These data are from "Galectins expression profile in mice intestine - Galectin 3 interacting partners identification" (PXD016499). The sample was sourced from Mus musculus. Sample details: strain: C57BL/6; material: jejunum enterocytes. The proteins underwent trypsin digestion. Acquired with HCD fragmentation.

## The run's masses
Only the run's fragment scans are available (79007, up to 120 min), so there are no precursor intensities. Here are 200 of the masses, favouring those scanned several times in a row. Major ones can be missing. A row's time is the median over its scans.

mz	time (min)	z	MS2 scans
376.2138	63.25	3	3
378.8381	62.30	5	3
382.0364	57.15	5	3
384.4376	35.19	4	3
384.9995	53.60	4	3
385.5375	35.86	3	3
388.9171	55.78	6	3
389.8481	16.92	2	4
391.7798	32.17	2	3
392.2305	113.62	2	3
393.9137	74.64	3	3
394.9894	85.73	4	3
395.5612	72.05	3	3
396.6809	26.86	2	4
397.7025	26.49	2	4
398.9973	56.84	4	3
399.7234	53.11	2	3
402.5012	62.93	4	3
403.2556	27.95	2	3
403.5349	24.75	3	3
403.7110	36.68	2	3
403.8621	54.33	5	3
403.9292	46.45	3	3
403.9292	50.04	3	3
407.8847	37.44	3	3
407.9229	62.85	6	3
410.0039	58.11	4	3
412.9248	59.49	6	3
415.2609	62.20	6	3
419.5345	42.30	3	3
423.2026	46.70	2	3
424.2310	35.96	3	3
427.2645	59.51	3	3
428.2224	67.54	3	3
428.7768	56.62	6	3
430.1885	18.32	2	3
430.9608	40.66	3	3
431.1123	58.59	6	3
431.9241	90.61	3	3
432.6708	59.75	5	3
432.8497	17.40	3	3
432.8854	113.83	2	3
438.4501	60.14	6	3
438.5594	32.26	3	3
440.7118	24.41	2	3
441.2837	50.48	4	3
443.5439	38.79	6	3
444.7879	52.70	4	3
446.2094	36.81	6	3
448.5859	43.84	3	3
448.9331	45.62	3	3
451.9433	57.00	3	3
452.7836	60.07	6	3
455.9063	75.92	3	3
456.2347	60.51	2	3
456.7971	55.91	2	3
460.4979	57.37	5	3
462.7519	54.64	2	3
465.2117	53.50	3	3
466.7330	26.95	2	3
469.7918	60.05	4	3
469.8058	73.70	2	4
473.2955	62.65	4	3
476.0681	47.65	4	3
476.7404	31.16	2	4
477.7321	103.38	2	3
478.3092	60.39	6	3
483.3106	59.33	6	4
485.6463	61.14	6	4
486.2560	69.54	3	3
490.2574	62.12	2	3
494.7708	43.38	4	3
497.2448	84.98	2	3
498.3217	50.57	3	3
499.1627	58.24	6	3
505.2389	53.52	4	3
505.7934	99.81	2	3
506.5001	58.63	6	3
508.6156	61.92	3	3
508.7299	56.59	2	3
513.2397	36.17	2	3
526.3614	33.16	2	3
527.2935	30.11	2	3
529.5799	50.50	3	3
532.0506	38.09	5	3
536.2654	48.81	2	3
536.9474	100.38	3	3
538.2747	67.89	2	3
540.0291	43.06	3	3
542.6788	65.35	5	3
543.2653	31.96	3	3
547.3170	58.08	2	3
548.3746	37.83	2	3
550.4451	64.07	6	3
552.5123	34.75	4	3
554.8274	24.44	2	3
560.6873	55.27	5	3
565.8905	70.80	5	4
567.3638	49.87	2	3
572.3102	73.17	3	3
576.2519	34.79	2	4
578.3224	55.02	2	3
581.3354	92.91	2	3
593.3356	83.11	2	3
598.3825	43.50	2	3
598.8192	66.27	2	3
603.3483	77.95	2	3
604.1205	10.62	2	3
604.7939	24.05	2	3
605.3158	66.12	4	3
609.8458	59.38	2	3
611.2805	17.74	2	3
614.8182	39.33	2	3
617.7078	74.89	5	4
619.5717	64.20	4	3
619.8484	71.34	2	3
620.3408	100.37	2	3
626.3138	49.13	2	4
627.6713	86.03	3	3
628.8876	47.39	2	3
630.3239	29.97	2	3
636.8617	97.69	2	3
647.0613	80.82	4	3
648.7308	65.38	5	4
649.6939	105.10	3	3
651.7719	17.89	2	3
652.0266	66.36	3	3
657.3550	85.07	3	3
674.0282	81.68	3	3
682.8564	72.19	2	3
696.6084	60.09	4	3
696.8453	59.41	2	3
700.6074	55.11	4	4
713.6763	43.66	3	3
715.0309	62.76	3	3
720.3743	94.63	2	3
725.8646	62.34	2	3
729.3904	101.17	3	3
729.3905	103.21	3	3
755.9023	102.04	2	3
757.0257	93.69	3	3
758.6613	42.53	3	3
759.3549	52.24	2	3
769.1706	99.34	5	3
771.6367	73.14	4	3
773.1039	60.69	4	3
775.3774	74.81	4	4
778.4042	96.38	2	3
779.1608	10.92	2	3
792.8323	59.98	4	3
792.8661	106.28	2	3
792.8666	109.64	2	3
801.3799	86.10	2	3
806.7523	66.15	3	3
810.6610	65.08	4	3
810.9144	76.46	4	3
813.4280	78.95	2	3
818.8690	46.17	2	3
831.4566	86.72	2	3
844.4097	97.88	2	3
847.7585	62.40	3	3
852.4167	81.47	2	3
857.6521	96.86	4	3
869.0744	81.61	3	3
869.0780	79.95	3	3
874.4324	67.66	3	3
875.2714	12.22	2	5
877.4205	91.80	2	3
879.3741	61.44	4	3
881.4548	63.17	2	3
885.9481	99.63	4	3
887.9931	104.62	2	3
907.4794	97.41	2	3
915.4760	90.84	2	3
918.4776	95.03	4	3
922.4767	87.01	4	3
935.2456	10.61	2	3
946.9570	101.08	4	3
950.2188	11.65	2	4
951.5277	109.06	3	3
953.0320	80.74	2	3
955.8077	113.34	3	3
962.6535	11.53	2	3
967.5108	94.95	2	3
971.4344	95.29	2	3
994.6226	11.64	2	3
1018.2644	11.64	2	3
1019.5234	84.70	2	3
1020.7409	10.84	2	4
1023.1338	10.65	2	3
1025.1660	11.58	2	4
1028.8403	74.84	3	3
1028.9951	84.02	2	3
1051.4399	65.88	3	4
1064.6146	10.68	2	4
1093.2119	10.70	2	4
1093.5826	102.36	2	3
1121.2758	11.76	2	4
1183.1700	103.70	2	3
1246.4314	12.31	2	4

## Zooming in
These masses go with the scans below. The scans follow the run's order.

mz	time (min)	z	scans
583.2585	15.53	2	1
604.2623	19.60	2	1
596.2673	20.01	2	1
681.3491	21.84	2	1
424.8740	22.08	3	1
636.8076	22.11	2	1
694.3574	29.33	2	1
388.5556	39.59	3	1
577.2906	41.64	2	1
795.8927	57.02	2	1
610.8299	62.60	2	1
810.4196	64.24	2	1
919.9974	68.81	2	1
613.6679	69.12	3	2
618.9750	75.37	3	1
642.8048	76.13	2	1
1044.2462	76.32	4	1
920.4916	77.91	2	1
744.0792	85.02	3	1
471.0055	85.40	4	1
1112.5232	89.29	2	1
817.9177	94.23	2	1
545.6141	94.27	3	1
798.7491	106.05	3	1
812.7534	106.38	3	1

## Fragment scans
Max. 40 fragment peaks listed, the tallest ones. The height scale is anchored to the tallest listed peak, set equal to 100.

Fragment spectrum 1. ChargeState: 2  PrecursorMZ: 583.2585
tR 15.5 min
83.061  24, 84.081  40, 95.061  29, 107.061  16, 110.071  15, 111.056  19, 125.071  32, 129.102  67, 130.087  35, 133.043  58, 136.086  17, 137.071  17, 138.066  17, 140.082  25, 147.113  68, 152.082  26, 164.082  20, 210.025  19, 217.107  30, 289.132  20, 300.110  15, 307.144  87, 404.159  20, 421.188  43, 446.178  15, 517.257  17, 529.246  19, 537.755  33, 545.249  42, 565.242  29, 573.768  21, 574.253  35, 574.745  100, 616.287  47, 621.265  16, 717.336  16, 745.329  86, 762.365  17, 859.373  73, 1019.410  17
Putative peptide: C[Carbamidomethyl]REVAENC[Carbamidomethyl]K
Estimated confidence: 0.99
Next best: nothing close
Ions assigned: 84.08 is imm(K-NH3) | 129.10 is y1-H2O | 130.09 is y1-NH3 | 133.04 is a1 | 147.11 is y1 | 289.13 is y2-H2O | 300.11 is b2-NH3 | 307.14 is y2 | 404.16 is y3-NH3 | 421.19 is y3 | 446.18 is b3 | 517.26 is a4 | 545.25 is b4 | 574.25 is parent-H2O²⁺ | 574.75 is parent-NH3²⁺ | 616.29 is b5 | 621.27 is y5 | 717.34 is a6 | 745.33 is b6 | 859.37 is b7 | 1019.41 is b8

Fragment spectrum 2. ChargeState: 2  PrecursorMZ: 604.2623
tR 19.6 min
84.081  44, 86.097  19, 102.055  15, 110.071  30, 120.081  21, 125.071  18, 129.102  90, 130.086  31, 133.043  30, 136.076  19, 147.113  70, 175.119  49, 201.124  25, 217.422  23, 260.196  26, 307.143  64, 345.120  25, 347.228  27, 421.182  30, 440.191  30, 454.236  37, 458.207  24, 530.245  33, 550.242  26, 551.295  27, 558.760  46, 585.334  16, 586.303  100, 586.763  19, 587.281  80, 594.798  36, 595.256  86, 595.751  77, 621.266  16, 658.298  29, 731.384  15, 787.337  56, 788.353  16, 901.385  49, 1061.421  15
Compared with scan 1, the neutral mass is about 42.01 Da heavier. Recurring here: that scan's y1, y2, y3 and y5. Moved by the same mass: scan 1's b5 to 658.30, b6 to 787.34, b7 to 901.39, b8 to 1061.42.
Putative peptide: [Acetyl]-C[Carbamidomethyl]REVAENC[Carbamidomethyl]K
Estimated confidence: 0.65
Next best: nothing close
Ions assigned: 84.08 is imm(K-NH3) | 102.06 is imm(E) | 129.10 is y1-H2O | 130.09 is y1-NH3 | 133.04 is imm(C(cam)) | 147.11 is y1 | 307.14 is y2 | 421.18 is y3 | 595.26 is parent-H2O²⁺ | 595.75 is parent-NH3²⁺ | 621.27 is y5 | 658.30 is b5 | 787.34 is b6 | 901.39 is b7 | 1061.42 is b8

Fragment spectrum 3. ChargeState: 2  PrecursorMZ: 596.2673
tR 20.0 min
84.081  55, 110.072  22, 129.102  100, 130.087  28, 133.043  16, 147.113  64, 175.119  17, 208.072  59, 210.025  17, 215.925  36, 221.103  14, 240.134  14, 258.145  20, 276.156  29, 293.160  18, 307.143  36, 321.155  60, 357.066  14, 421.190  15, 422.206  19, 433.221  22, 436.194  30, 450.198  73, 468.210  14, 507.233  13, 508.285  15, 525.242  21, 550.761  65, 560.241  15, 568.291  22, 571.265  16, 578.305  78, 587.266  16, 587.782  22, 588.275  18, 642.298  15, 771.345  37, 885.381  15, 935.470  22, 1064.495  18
Relative to scan 1, the neutral mass is about 26.02 Da heavier. The peaks in common include that scan's y1, y2 and y3. Shifted by that mass: scan 1's b4 to 571.27, b5 to 642.30, b6 to 771.35, b7 to 885.38.
Putative peptide: [Delta:H(2)C(2)]-C[Carbamidomethyl]REVAENC[Carbamidomethyl]K
Estimated confidence: 0.55
Next best: nothing close
Ions assigned: 84.08 is imm(K-NH3) | 129.10 is y1-H2O | 130.09 is y1-NH3 | 133.04 is imm(C(cam)) | 147.11 is y1 | 307.14 is y2 | 421.19 is y3 | 571.27 is b4 | 642.30 is b5 | 771.35 is b6 | 885.38 is b7

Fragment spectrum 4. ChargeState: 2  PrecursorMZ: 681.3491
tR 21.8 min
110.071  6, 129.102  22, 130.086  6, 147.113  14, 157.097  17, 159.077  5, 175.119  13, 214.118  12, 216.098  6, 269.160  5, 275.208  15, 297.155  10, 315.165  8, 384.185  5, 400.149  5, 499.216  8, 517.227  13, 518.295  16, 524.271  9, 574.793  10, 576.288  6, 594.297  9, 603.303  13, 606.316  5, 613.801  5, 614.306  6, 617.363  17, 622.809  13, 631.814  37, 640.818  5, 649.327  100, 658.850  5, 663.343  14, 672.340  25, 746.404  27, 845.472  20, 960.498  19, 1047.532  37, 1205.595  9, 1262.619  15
Putative peptide: VGGTSDVEVNEKK
Estimated confidence: 0.99
Next best: nothing close
Ions assigned: 129.10 is a2 | 130.09 is y1-NH3 | 147.11 is y1 | 157.10 is b2 | 159.08 is GT internal | 214.12 is b3 | 216.10 is GGT internal | 275.21 is y2 | 297.16 is b4-H2O | 315.17 is b4 | 384.19 is b5-H2O | 499.22 is b6-H2O | 517.23 is b6 | 518.30 is y4 | 524.27 is y9²⁺ | 574.79 is y10²⁺ | 594.30 is y11-H2O²⁺ | 603.30 is y11²⁺ | 617.36 is y5 | 622.81 is y12-H2O²⁺ | 631.81 is y12²⁺ | 672.34 is parent-H2O²⁺ | 746.40 is y6 | 845.47 is y7 | 960.50 is y8 | 1047.53 is y9 | 1205.60 is y11 | 1262.62 is y12

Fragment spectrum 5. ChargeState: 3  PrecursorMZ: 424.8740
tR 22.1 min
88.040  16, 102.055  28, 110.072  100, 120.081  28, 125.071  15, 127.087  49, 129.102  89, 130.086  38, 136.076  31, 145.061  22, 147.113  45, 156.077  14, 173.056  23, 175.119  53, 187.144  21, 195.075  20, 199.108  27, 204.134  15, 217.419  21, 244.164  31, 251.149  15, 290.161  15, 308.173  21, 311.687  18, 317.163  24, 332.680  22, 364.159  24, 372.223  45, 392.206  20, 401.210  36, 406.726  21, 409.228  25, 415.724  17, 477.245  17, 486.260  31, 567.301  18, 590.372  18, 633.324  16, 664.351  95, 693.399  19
Putative peptide: DGEGIHPSAPHR
Estimated confidence: 0.99
Next best: nothing close
Ions assigned: 88.04 is a1 | 102.06 is imm(E) | 110.07 is imm(H) | 145.06 is a2 | 173.06 is b2 | 175.12 is y1 | 308.17 is GIH internal | 332.68 is y6²⁺ | 392.21 is y3-NH3 | 401.21 is y7²⁺ | 409.23 is y3 | 486.26 is y9²⁺ | 567.30 is y5 | 664.35 is y6

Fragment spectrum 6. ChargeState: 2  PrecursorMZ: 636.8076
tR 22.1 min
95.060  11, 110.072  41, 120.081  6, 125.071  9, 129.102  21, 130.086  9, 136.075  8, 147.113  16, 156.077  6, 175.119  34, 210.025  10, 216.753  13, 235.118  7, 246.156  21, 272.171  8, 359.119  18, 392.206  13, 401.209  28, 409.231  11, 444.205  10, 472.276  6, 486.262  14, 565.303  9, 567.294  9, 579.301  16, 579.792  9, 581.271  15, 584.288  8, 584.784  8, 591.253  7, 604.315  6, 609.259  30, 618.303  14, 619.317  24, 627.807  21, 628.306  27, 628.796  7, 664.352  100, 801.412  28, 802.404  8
Same neutral mass as scan 5, in a different charge state and at about the same time. Shared peaks include that scan's y1, y3, y5, y6, y7²⁺ and y9²⁺.
Putative peptide: DGEGIHPSAPHR
Estimated confidence: 0.99
Next best: nothing close
Ions assigned: 110.07 is imm(H) | 175.12 is y1 | 235.12 is HP internal | 359.12 is b4 | 392.21 is y3-NH3 | 401.21 is y7²⁺ | 409.23 is y3 | 486.26 is y9²⁺ | 567.29 is y5 | 581.27 is a6 | 591.25 is b6-H2O | 609.26 is b6 | 627.81 is parent-H2O²⁺ | 628.31 is parent-H2O²⁺ 13C | 664.35 is y6 | 801.41 is y7

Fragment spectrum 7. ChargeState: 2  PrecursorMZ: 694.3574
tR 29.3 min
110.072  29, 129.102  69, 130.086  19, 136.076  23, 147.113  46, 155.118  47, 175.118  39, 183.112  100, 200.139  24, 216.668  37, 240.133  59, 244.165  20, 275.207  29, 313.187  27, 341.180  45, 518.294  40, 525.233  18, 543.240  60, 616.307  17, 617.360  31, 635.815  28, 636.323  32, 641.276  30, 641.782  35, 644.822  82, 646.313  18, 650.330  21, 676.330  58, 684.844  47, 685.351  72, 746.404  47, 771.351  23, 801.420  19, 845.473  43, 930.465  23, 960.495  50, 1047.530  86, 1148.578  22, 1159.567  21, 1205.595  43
Against scan 4, this peptide measures about 26.02 Da heavier. Shared peaks include that scan's y2, y4, y5, y6, y7, y8, y9 and y11. Shifted by that mass: scan 4's b2 to 183.11, b3 to 240.13, b4 to 341.18, b6 to 543.24.
Putative peptide: [Delta:H(2)C(2)]-VGGTSDVEVNEKK
Estimated confidence: 0.70
Next best: nothing close
Ions assigned: 129.10 is y1-H2O | 130.09 is y1-NH3 | 147.11 is y1 | 155.12 is a2 | 183.11 is b2 | 240.13 is b3 | 275.21 is y2 | 313.19 is a4 | 341.18 is b4 | 518.29 is y4 | 525.23 is b6-H2O | 543.24 is b6 | 617.36 is y5 | 685.35 is parent-H2O²⁺ | 746.40 is y6 | 771.35 is b8 | 845.47 is y7 | 960.50 is y8 | 1047.53 is y9 | 1148.58 is y10 | 1205.60 is y11

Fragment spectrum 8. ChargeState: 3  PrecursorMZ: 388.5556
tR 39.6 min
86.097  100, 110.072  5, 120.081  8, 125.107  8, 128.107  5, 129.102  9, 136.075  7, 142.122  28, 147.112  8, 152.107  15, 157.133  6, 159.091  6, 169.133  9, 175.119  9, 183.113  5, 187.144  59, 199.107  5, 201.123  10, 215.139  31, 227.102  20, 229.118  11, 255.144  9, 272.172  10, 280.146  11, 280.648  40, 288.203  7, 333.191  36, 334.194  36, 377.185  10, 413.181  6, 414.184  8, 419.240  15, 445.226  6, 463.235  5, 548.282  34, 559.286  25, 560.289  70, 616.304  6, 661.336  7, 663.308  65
Putative peptide: LALLHEGTGPR
Estimated confidence: 0.90
Next best: nothing close
Ions assigned: 86.10 is imm(L/I) | 110.07 is imm(H) | 157.13 is a2 | 175.12 is y1 | 255.14 is y2-NH3 | 272.17 is y2 | 377.19 is y7²⁺ | 616.30 is y6

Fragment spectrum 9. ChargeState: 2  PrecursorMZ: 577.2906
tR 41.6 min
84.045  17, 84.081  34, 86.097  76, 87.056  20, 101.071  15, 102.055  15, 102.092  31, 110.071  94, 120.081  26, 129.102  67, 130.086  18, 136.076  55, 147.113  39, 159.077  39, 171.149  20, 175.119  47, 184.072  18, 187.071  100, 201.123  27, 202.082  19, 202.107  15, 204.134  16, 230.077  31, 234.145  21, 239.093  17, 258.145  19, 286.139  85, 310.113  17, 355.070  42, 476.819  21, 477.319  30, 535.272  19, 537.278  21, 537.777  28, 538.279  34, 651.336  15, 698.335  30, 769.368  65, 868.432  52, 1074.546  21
Putative peptide: DAVVAYTAESK
Estimated confidence: 0.99
Next best: nothing close
Ions assigned: 84.05 is imm(E-H2O) | 84.08 is imm(K-NH3) | 102.06 is imm(E) | 129.10 is y1-H2O | 130.09 is y1-NH3 | 136.08 is imm(Y) | 147.11 is y1 | 159.08 is a2 | 187.07 is b2 | 234.15 is y2 | 258.15 is a3 | 286.14 is b3 | 535.27 is y5 | 698.34 is y6 | 769.37 is y7

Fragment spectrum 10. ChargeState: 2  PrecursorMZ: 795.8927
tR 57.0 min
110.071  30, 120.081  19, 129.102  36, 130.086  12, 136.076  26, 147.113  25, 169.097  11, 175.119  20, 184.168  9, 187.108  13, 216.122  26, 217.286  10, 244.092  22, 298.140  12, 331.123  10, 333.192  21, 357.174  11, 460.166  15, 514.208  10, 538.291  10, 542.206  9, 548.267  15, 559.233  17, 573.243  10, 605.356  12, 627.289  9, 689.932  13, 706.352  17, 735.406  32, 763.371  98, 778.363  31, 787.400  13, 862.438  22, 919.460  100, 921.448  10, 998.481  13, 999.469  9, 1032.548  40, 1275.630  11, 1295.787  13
Putative peptide: VSENELGVGGTSQWK
Estimated confidence: 0.99
Next best: nothing close
Ions assigned: 129.10 is y1-H2O | 130.09 is y1-NH3 | 147.11 is y1 | 169.10 is b2-H2O | 187.11 is b2 | 244.09 is EN internal | 298.14 is b3-H2O | 331.12 is SEN internal | 333.19 is y2 | 357.17 is NEL internal | 460.17 is SENE internal | 542.21 is b5-NH3 | 559.23 is b5 | 706.35 is y6 | 763.37 is y7 | 862.44 is y8 | 919.46 is y9 | 1032.55 is y10 | 1275.63 is y12

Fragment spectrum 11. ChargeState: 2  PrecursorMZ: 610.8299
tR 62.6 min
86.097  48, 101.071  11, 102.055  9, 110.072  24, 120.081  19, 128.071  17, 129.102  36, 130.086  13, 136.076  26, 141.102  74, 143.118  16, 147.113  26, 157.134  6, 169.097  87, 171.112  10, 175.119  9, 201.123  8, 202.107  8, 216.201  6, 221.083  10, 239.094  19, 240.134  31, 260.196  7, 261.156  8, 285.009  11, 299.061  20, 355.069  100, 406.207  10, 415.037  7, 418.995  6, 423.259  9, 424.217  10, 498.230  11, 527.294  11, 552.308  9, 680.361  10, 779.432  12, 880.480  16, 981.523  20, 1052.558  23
Putative peptide: [Delta:H(2)C(2)]-AAATTVQEYLK
Estimated confidence: 0.80
Next best: nothing close
Ions assigned: 86.10 is imm(L/I) | 101.07 is imm(Q) | 102.06 is imm(E) | 129.10 is y1-H2O | 130.09 is y1-NH3 | 136.08 is imm(Y) | 141.10 is a2 | 147.11 is y1 | 169.10 is b2 | 201.12 is TV internal | 240.13 is b3 | 260.20 is y2 | 423.26 is y3 | 424.22 is b5-H2O | 552.31 is y4 | 680.36 is y5 | 779.43 is y6 | 880.48 is y7 | 981.52 is y8 | 1052.56 is y9

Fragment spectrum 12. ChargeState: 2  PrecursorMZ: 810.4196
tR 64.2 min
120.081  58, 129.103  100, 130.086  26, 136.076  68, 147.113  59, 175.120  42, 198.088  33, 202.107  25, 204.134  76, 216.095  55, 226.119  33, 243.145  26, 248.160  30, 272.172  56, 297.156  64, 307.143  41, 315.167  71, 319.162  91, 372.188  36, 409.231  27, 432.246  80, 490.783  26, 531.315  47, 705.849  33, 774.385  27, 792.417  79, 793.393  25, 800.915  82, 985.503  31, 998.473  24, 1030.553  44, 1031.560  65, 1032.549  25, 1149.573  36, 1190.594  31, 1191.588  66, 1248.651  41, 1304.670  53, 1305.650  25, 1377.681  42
Putative peptide: NKEVEDLSATLLC[Carbamidomethyl]K
Estimated confidence: 0.90
Next best: nothing close
Ions assigned: 129.10 is y1-H2O | 130.09 is y1-NH3 | 147.11 is y1 | 226.12 is b2-NH3 | 243.15 is b2 | 307.14 is y2 | 372.19 is b3 | 792.42 is y7 | 1149.57 is y10 | 1248.65 is y11 | 1377.68 is y12

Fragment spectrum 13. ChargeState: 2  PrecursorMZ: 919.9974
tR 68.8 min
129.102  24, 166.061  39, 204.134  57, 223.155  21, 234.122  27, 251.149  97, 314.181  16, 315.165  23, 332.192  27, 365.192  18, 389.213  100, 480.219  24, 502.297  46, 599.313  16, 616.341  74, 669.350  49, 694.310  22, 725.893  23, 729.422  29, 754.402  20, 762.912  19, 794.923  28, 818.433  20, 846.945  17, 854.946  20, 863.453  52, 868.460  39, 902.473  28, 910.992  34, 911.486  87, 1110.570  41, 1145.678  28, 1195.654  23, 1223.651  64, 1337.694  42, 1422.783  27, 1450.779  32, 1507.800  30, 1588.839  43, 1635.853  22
Putative peptide: IHNDVDRFLINLGQGK
Estimated confidence: 0.99
Next best: nothing close
Ions assigned: 129.10 is y1-H2O | 204.13 is y2 | 223.16 is a2 | 251.15 is b2 | 314.18 is y3-H2O | 315.17 is y3-NH3 | 332.19 is y3 | 365.19 is b3 | 389.21 is y4 | 480.22 is b4 | 502.30 is y5 | 599.31 is y6-NH3 | 616.34 is y6 | 669.35 is b11²⁺ | 694.31 is b6 | 725.89 is b12²⁺ | 729.42 is y7 | 754.40 is b13²⁺ | 794.92 is y14²⁺ | 818.43 is b14²⁺ | 846.95 is b15²⁺ | 854.95 is y15-NH3²⁺ | 863.45 is y15²⁺ | 910.99 is parent-H2O²⁺ | 911.49 is parent-NH3²⁺ | 1110.57 is b9 | 1145.68 is y10 | 1195.65 is a10 | 1223.65 is b10 | 1337.69 is b11 | 1422.78 is a12 | 1450.78 is b12 | 1507.80 is b13 | 1588.84 is y14 | 1635.85 is b14

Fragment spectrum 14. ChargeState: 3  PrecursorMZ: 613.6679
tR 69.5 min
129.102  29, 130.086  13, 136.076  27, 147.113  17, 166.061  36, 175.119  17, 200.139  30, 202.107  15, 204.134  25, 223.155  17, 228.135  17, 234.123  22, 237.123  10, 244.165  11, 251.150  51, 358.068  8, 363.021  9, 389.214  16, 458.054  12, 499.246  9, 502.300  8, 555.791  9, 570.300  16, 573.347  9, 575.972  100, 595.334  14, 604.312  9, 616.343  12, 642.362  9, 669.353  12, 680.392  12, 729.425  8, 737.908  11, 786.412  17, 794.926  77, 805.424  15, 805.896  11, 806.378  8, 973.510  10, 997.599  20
The same neutral mass as scan 13, at another charge. The peaks in common include scan 13's b2, b11²⁺, y2, y4, y5, y6, y7 and y14²⁺.
Putative peptide: IHNDVDRFLINLGQGK
Estimated confidence: 0.99
Next best: nothing close
Ions assigned: 129.10 is y1-H2O | 130.09 is y1-NH3 | 147.11 is y1 | 200.14 is IN-CO internal | 204.13 is y2 | 223.16 is a2 | 228.14 is IN internal | 251.15 is b2 | 389.21 is y4 | 499.25 is b8²⁺ | 502.30 is y5 | 555.79 is b9²⁺ | 573.35 is y10²⁺ | 575.97 is y15³⁺ | 616.34 is y6 | 669.35 is b11²⁺ | 680.39 is y12²⁺ | 729.43 is y7 | 737.91 is y13²⁺ | 786.41 is y14-NH3²⁺ | 794.93 is y14²⁺

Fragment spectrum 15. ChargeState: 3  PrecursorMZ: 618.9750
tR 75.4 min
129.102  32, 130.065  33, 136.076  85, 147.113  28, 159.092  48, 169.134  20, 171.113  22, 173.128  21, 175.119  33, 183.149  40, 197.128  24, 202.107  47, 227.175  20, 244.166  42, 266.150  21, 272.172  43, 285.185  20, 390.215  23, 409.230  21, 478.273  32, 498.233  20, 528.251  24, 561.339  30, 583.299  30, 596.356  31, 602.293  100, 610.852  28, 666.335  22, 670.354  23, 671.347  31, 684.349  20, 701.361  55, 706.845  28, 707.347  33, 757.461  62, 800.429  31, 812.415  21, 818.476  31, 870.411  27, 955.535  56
Putative peptide: HNLFATADNAVVPDGWK
Estimated confidence: 0.99
Next best: nothing close
Ions assigned: 129.10 is y1-H2O | 147.11 is y1 | 159.09 is imm(W) | 390.22 is y3 | 528.25 is b10²⁺ | 583.30 is b5 | 602.29 is y5 | 666.34 is b6-H2O | 684.35 is b6 | 701.36 is y6 | 800.43 is y7 | 870.41 is b8

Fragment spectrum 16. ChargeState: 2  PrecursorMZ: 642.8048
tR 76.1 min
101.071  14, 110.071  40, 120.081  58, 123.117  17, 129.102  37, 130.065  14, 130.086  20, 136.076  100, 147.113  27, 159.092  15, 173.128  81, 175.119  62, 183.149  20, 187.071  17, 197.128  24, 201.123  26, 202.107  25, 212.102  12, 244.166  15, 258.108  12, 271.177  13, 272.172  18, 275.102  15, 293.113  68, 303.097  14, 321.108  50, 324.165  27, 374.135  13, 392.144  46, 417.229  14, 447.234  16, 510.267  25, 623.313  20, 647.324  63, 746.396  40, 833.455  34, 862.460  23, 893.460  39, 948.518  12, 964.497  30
Putative peptide: [Acetyl]-DYAFVHFTSR
Estimated confidence: 0.40
Next best: nothing close
Ions assigned: 110.07 is imm(H) | 120.08 is imm(F) | 136.08 is imm(Y) | 175.12 is y1 | 293.11 is a2 | 303.10 is b2-H2O | 321.11 is b2 | 324.17 is y5²⁺ | 374.14 is b3-H2O | 392.14 is b3 | 447.23 is y7²⁺ | 510.27 is y4 | 647.32 is y5 | 746.40 is y6 | 893.46 is y7 | 964.50 is y8

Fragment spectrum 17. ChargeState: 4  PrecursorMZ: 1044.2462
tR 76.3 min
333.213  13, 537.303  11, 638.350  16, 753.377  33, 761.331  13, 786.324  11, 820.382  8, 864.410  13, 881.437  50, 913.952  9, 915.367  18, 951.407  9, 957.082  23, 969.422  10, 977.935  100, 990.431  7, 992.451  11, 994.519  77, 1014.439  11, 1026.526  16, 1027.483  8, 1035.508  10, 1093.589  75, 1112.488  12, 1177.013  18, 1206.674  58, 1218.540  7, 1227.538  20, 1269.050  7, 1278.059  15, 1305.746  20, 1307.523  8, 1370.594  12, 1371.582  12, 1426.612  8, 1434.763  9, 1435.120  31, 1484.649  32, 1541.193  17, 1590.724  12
Putative peptide: KEEGTSEPPRENGLDEGEPGDETTGQEVIVIQDTGFSVK
Estimated confidence: 0.90
Next best: nothing close
Ions assigned: 333.21 is y3 | 537.30 is y5 | 638.35 is y6 | 753.38 is y7 | 761.33 is b7 | 820.38 is b15²⁺ | 864.41 is y8-NH3 | 881.44 is y8 | 957.08 is b27³⁺ | 969.42 is b18-NH3²⁺ | 977.94 is b18²⁺ | 994.52 is y9 | 1093.59 is y10 | 1112.49 is b21²⁺ | 1177.01 is b22²⁺ | 1206.67 is y11 | 1227.54 is b23²⁺ | 1269.05 is b24-H2O²⁺ | 1278.06 is b24²⁺ | 1305.75 is y12 | 1370.59 is b26²⁺ | 1426.61 is b27-NH3²⁺ | 1435.12 is b27²⁺ | 1484.65 is b28²⁺ | 1541.19 is b29²⁺ | 1590.72 is b30²⁺

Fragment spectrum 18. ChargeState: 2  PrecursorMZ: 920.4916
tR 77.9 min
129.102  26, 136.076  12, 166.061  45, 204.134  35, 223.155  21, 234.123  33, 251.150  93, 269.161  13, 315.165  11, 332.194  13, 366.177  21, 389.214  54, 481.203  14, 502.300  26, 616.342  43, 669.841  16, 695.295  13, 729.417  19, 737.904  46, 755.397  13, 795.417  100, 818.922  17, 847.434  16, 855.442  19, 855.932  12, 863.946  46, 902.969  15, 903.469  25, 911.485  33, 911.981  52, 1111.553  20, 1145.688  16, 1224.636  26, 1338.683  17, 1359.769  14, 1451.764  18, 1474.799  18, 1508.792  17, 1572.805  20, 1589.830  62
Relative to scan 14, the neutral mass is about 0.99 Da heavier. Recurring here: scan 14's b2, y2, y4, y5, y6, y7 and y13²⁺. Moved by the same mass, divided by the ion's charge: that scan's b11²⁺ to 669.84, y14²⁺ to 795.42.
Putative peptide: IHN[Deamidated]DVDRFLINLGQGK
Estimated confidence: 0.99
Next best: nothing close
Ions assigned: 129.10 is y1-H2O | 204.13 is y2 | 223.16 is a2 | 251.15 is b2 | 315.17 is y3-NH3 | 332.19 is y3 | 366.18 is b3 | 389.21 is y4 | 481.20 is b4 | 502.30 is y5 | 616.34 is y6 | 669.84 is b11²⁺ | 695.30 is b6 | 729.42 is y7 | 737.90 is y13²⁺ | 795.42 is y14²⁺ | 818.92 is b14²⁺ | 847.43 is b15²⁺ | 855.44 is y15-NH3²⁺ | 863.95 is y15²⁺ | 911.49 is parent-H2O²⁺ | 911.98 is parent-NH3²⁺ | 1111.55 is b9 | 1145.69 is y10 | 1224.64 is b10 | 1338.68 is b11 | 1359.77 is y12 | 1451.76 is b12 | 1474.80 is y13 | 1508.79 is b13 | 1572.81 is y14-NH3 | 1589.83 is y14

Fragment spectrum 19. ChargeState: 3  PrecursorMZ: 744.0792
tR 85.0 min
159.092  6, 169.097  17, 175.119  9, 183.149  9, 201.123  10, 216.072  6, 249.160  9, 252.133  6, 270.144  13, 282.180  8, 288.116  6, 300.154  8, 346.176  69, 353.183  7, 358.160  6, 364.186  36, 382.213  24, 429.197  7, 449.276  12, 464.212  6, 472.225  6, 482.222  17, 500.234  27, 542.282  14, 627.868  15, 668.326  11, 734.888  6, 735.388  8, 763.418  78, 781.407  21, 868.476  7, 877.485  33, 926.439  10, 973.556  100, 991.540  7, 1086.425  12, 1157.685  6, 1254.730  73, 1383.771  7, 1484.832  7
Putative peptide: LSYLPATTEPALPIPGHSLPR
Estimated confidence: 0.99
Next best: nothing close
Ions assigned: 169.10 is PA internal | 175.12 is y1 | 201.12 is b2 | 252.13 is PAT-H2O internal | 270.14 is PAT internal | 282.18 is LPA internal | 346.18 is b3-H2O | 364.19 is b3 | 382.21 is y7²⁺ | 429.20 is TTEP internal | 500.23 is PATTE internal | 627.87 is y12²⁺ | 763.42 is y7 | 868.48 is y17-H2O²⁺ | 877.49 is y17²⁺ | 973.56 is y9 | 1157.69 is y11 | 1254.73 is y12 | 1383.77 is y13 | 1484.83 is y14

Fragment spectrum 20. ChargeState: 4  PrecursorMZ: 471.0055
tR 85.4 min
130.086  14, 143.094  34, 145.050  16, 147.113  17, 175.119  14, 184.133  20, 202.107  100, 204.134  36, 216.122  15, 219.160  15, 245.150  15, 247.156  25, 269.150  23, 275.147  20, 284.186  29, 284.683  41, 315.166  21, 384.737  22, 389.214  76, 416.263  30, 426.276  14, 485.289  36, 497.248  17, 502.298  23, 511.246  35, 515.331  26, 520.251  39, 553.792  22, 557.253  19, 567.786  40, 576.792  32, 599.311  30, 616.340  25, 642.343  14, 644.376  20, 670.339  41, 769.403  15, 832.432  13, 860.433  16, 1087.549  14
Putative peptide: [Acetyl]-IHNDVDRFLINLGQGK
Estimated confidence: 0.40
Next best: nothing close
Ions assigned: 130.09 is y1-NH3 | 147.11 is y1 | 204.13 is y2 | 275.15 is b2-H2O | 315.17 is y3-NH3 | 389.21 is y4 | 502.30 is y5 | 511.25 is b8-H2O²⁺ | 520.25 is b8²⁺ | 567.79 is b9-H2O²⁺ | 576.79 is b9²⁺ | 599.31 is y6-NH3 | 616.34 is y6

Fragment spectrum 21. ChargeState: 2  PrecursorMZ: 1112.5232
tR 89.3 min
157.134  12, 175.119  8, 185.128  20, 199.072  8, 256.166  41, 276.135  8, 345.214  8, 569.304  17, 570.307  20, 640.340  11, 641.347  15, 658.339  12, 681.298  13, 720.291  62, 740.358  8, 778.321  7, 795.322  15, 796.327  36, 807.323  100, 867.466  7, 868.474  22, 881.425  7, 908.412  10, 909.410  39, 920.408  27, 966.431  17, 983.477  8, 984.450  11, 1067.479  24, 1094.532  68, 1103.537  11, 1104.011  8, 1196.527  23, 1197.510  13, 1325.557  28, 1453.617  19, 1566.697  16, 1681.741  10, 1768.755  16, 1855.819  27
Putative peptide: AIAISSDLQEEFISPC[Carbamidomethyl]GAC[Carbamidomethyl]R
Estimated confidence: 0.99
Next best: nothing close
Ions assigned: 157.13 is a2 | 175.12 is y1 | 185.13 is b2 | 256.17 is b3 | 640.34 is b7-H2O | 658.34 is b7 | 720.29 is y6 | 807.32 is y7 | 920.41 is y8 | 1067.48 is y9 | 1103.54 is parent-H2O²⁺ | 1104.01 is parent-NH3²⁺ | 1196.53 is y10 | 1325.56 is y11 | 1453.62 is y12 | 1566.70 is y13 | 1681.74 is y14 | 1768.76 is y15 | 1855.82 is y16

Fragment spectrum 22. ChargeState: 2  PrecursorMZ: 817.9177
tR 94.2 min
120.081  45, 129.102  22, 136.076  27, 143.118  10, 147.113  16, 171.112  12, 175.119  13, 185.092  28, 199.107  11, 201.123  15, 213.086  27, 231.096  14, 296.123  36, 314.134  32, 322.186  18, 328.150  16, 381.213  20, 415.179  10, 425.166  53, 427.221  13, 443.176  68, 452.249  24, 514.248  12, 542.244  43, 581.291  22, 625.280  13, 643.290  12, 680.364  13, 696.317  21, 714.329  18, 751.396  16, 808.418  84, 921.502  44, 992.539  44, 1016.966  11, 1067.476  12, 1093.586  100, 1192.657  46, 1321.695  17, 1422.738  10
Putative peptide: DPTEVTAIGAVEASFK
Estimated confidence: 0.99
Next best: nothing close
Ions assigned: 120.08 is imm(F) | 129.10 is y1-H2O | 143.12 is IG-CO internal | 147.11 is y1 | 171.11 is IG internal | 185.09 is a2 | 199.11 is PT internal | 201.12 is VT internal | 213.09 is b2 | 231.10 is TE internal | 296.12 is b3-H2O | 314.13 is b3 | 328.15 is PTE internal | 381.21 is y3 | 415.18 is a4 | 425.17 is b4-H2O | 443.18 is b4 | 452.25 is y4 | 514.25 is a5 | 542.24 is b5 | 581.29 is y5 | 625.28 is b6-H2O | 643.29 is b6 | 680.36 is y6 | 696.32 is b7-H2O | 714.33 is b7 | 751.40 is y7 | 808.42 is y8 | 921.50 is y9 | 992.54 is y10 | 1093.59 is y11 | 1192.66 is y12 | 1321.70 is y13 | 1422.74 is y14

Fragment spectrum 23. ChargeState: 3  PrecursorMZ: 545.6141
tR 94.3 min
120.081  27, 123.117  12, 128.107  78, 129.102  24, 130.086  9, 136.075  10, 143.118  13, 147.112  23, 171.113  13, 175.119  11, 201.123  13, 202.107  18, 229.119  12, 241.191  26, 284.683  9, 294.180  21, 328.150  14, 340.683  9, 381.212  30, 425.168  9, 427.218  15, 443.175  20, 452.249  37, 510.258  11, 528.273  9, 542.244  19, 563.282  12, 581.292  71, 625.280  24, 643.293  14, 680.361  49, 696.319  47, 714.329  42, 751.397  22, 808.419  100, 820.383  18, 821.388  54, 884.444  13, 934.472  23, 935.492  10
The same neutral mass as scan 22, at another charge and at about the same time. Shared peaks include scan 22's b7, y1, y3, y4, y5, y6, y7 and y8.
Putative peptide: DPTEVTAIGAVEASFK
Estimated confidence: 0.99
Next best: nothing close
Ions assigned: 120.08 is imm(F) | 129.10 is y1-H2O | 130.09 is y1-NH3 | 143.12 is IG-CO internal | 147.11 is y1 | 171.11 is IG internal | 201.12 is VT internal | 229.12 is EV internal | 294.18 is y2 | 328.15 is PTE internal | 340.68 is y6²⁺ | 381.21 is y3 | 425.17 is b4-H2O | 427.22 is PTEV internal | 443.18 is b4 | 452.25 is y4 | 542.24 is b5 | 563.28 is y5-H2O | 581.29 is y5 | 625.28 is b6-H2O | 643.29 is b6 | 680.36 is y6 | 696.32 is b7-H2O | 714.33 is b7 | 751.40 is y7 | 808.42 is y8

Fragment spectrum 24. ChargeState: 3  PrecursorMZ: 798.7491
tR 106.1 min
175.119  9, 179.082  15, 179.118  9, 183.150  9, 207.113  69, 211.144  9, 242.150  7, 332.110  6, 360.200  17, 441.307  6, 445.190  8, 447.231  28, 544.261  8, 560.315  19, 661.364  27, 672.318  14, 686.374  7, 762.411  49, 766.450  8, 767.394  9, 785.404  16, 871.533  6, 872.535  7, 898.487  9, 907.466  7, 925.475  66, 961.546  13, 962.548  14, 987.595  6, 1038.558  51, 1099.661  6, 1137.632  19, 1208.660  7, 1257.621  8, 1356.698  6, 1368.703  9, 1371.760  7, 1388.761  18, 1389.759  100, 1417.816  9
Putative peptide: LSEDVGALIQC[Carbamidomethyl]AVLYTTISGQR
Estimated confidence: 0.99
Next best: nothing close
Ions assigned: 175.12 is y1 | 242.15 is IQ internal | 332.11 is SED internal | 360.20 is y3 | 445.19 is b4 | 447.23 is y4 | 544.26 is b5 | 560.32 is y5 | 661.36 is y6 | 672.32 is b7 | 762.41 is y7 | 767.39 is b8-H2O | 785.40 is b8 | 898.49 is b9 | 907.47 is y8-H2O | 925.48 is y8 | 1038.56 is y9 | 1137.63 is y10 | 1208.66 is y11 | 1257.62 is b12 | 1368.70 is y12

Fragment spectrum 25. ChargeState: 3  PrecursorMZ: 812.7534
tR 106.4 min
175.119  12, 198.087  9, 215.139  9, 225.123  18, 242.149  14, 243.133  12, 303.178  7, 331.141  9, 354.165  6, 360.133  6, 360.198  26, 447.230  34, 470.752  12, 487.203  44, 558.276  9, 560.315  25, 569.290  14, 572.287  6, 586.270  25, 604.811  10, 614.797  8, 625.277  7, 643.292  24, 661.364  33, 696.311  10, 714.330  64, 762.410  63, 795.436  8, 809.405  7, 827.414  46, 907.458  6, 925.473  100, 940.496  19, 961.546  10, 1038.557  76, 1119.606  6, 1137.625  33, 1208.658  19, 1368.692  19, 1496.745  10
Relative to scan 24, this peptide measures about 42.01 Da heavier. Recurring here: scan 24's y5, y6, y7, y8, y9, y10, y11 and y12. Moved by the same mass: that scan's b4 to 487.20, b5 to 586.27, b7 to 714.33, b8 to 827.41, b9 to 940.50.
Putative peptide: [Acetyl]-LSEDVGALIQC[Carbamidomethyl]AVLYTTISGQR
Estimated confidence: 0.90
Next best: nothing close
Ions assigned: 175.12 is y1 | 215.14 is a2 | 225.12 is b2-H2O | 242.15 is IQ internal | 243.13 is b2 | 303.18 is y2 | 331.14 is C[Carbamidomethyl]AV internal | 354.17 is b3-H2O | 360.13 is QC[Carbamidomethyl]A internal | 360.20 is y3 | 447.23 is y4 | 487.20 is b4 | 558.28 is a5 | 560.32 is y5 | 586.27 is b5 | 625.28 is b6-H2O | 643.29 is b6 | 661.36 is y6 | 714.33 is b7 | 762.41 is y7 | 809.41 is b8-H2O | 827.41 is b8 | 907.46 is y8-H2O | 925.47 is y8 | 940.50 is b9 | 1038.56 is y9 | 1119.61 is y10-H2O | 1137.63 is y10 | 1208.66 is y11 | 1368.69 is y12 | 1496.75 is y13

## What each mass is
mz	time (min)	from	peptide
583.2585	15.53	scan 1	C[Carbamidomethyl]REVAENC[Carbamidomethyl]K
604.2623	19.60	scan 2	[Acetyl]-C[Carbamidomethyl]REVAENC[Carbamidomethyl]K (uncertain)
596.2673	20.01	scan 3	[Delta:H(2)C(2)]-C[Carbamidomethyl]REVAENC[Carbamidomethyl]K (uncertain)
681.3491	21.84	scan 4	VGGTSDVEVNEKK
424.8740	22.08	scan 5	DGEGIHPSAPHR
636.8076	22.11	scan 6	DGEGIHPSAPHR
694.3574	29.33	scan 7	[Delta:H(2)C(2)]-VGGTSDVEVNEKK (uncertain)
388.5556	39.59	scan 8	LALLHEGTGPR
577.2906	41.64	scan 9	DAVVAYTAESK
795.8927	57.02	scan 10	VSENELGVGGTSQWK
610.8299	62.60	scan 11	[Delta:H(2)C(2)]-AAATTVQEYLK (uncertain)
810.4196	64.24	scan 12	NKEVEDLSATLLC[Carbamidomethyl]K
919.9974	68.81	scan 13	IHNDVDRFLINLGQGK
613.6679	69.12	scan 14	IHNDVDRFLINLGQGK
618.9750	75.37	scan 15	HNLFATADNAVVPDGWK
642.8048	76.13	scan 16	[Acetyl]-DYAFVHFTSR (only a guess)
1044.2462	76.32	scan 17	KEEGTSEPPRENGLDEGEPGDETTGQEVIVIQDTGFSVK
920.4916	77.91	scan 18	IHN[Deamidated]DVDRFLINLGQGK
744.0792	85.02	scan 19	LSYLPATTEPALPIPGHSLPR
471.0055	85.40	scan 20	[Acetyl]-IHNDVDRFLINLGQGK (only a guess)
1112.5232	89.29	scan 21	AIAISSDLQEEFISPC[Carbamidomethyl]GAC[Carbamidomethyl]R
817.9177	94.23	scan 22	DPTEVTAIGAVEASFK
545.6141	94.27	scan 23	DPTEVTAIGAVEASFK
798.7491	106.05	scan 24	LSEDVGALIQC[Carbamidomethyl]AVLYTTISGQR
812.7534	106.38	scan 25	[Acetyl]-LSEDVGALIQC[Carbamidomethyl]AVLYTTISGQR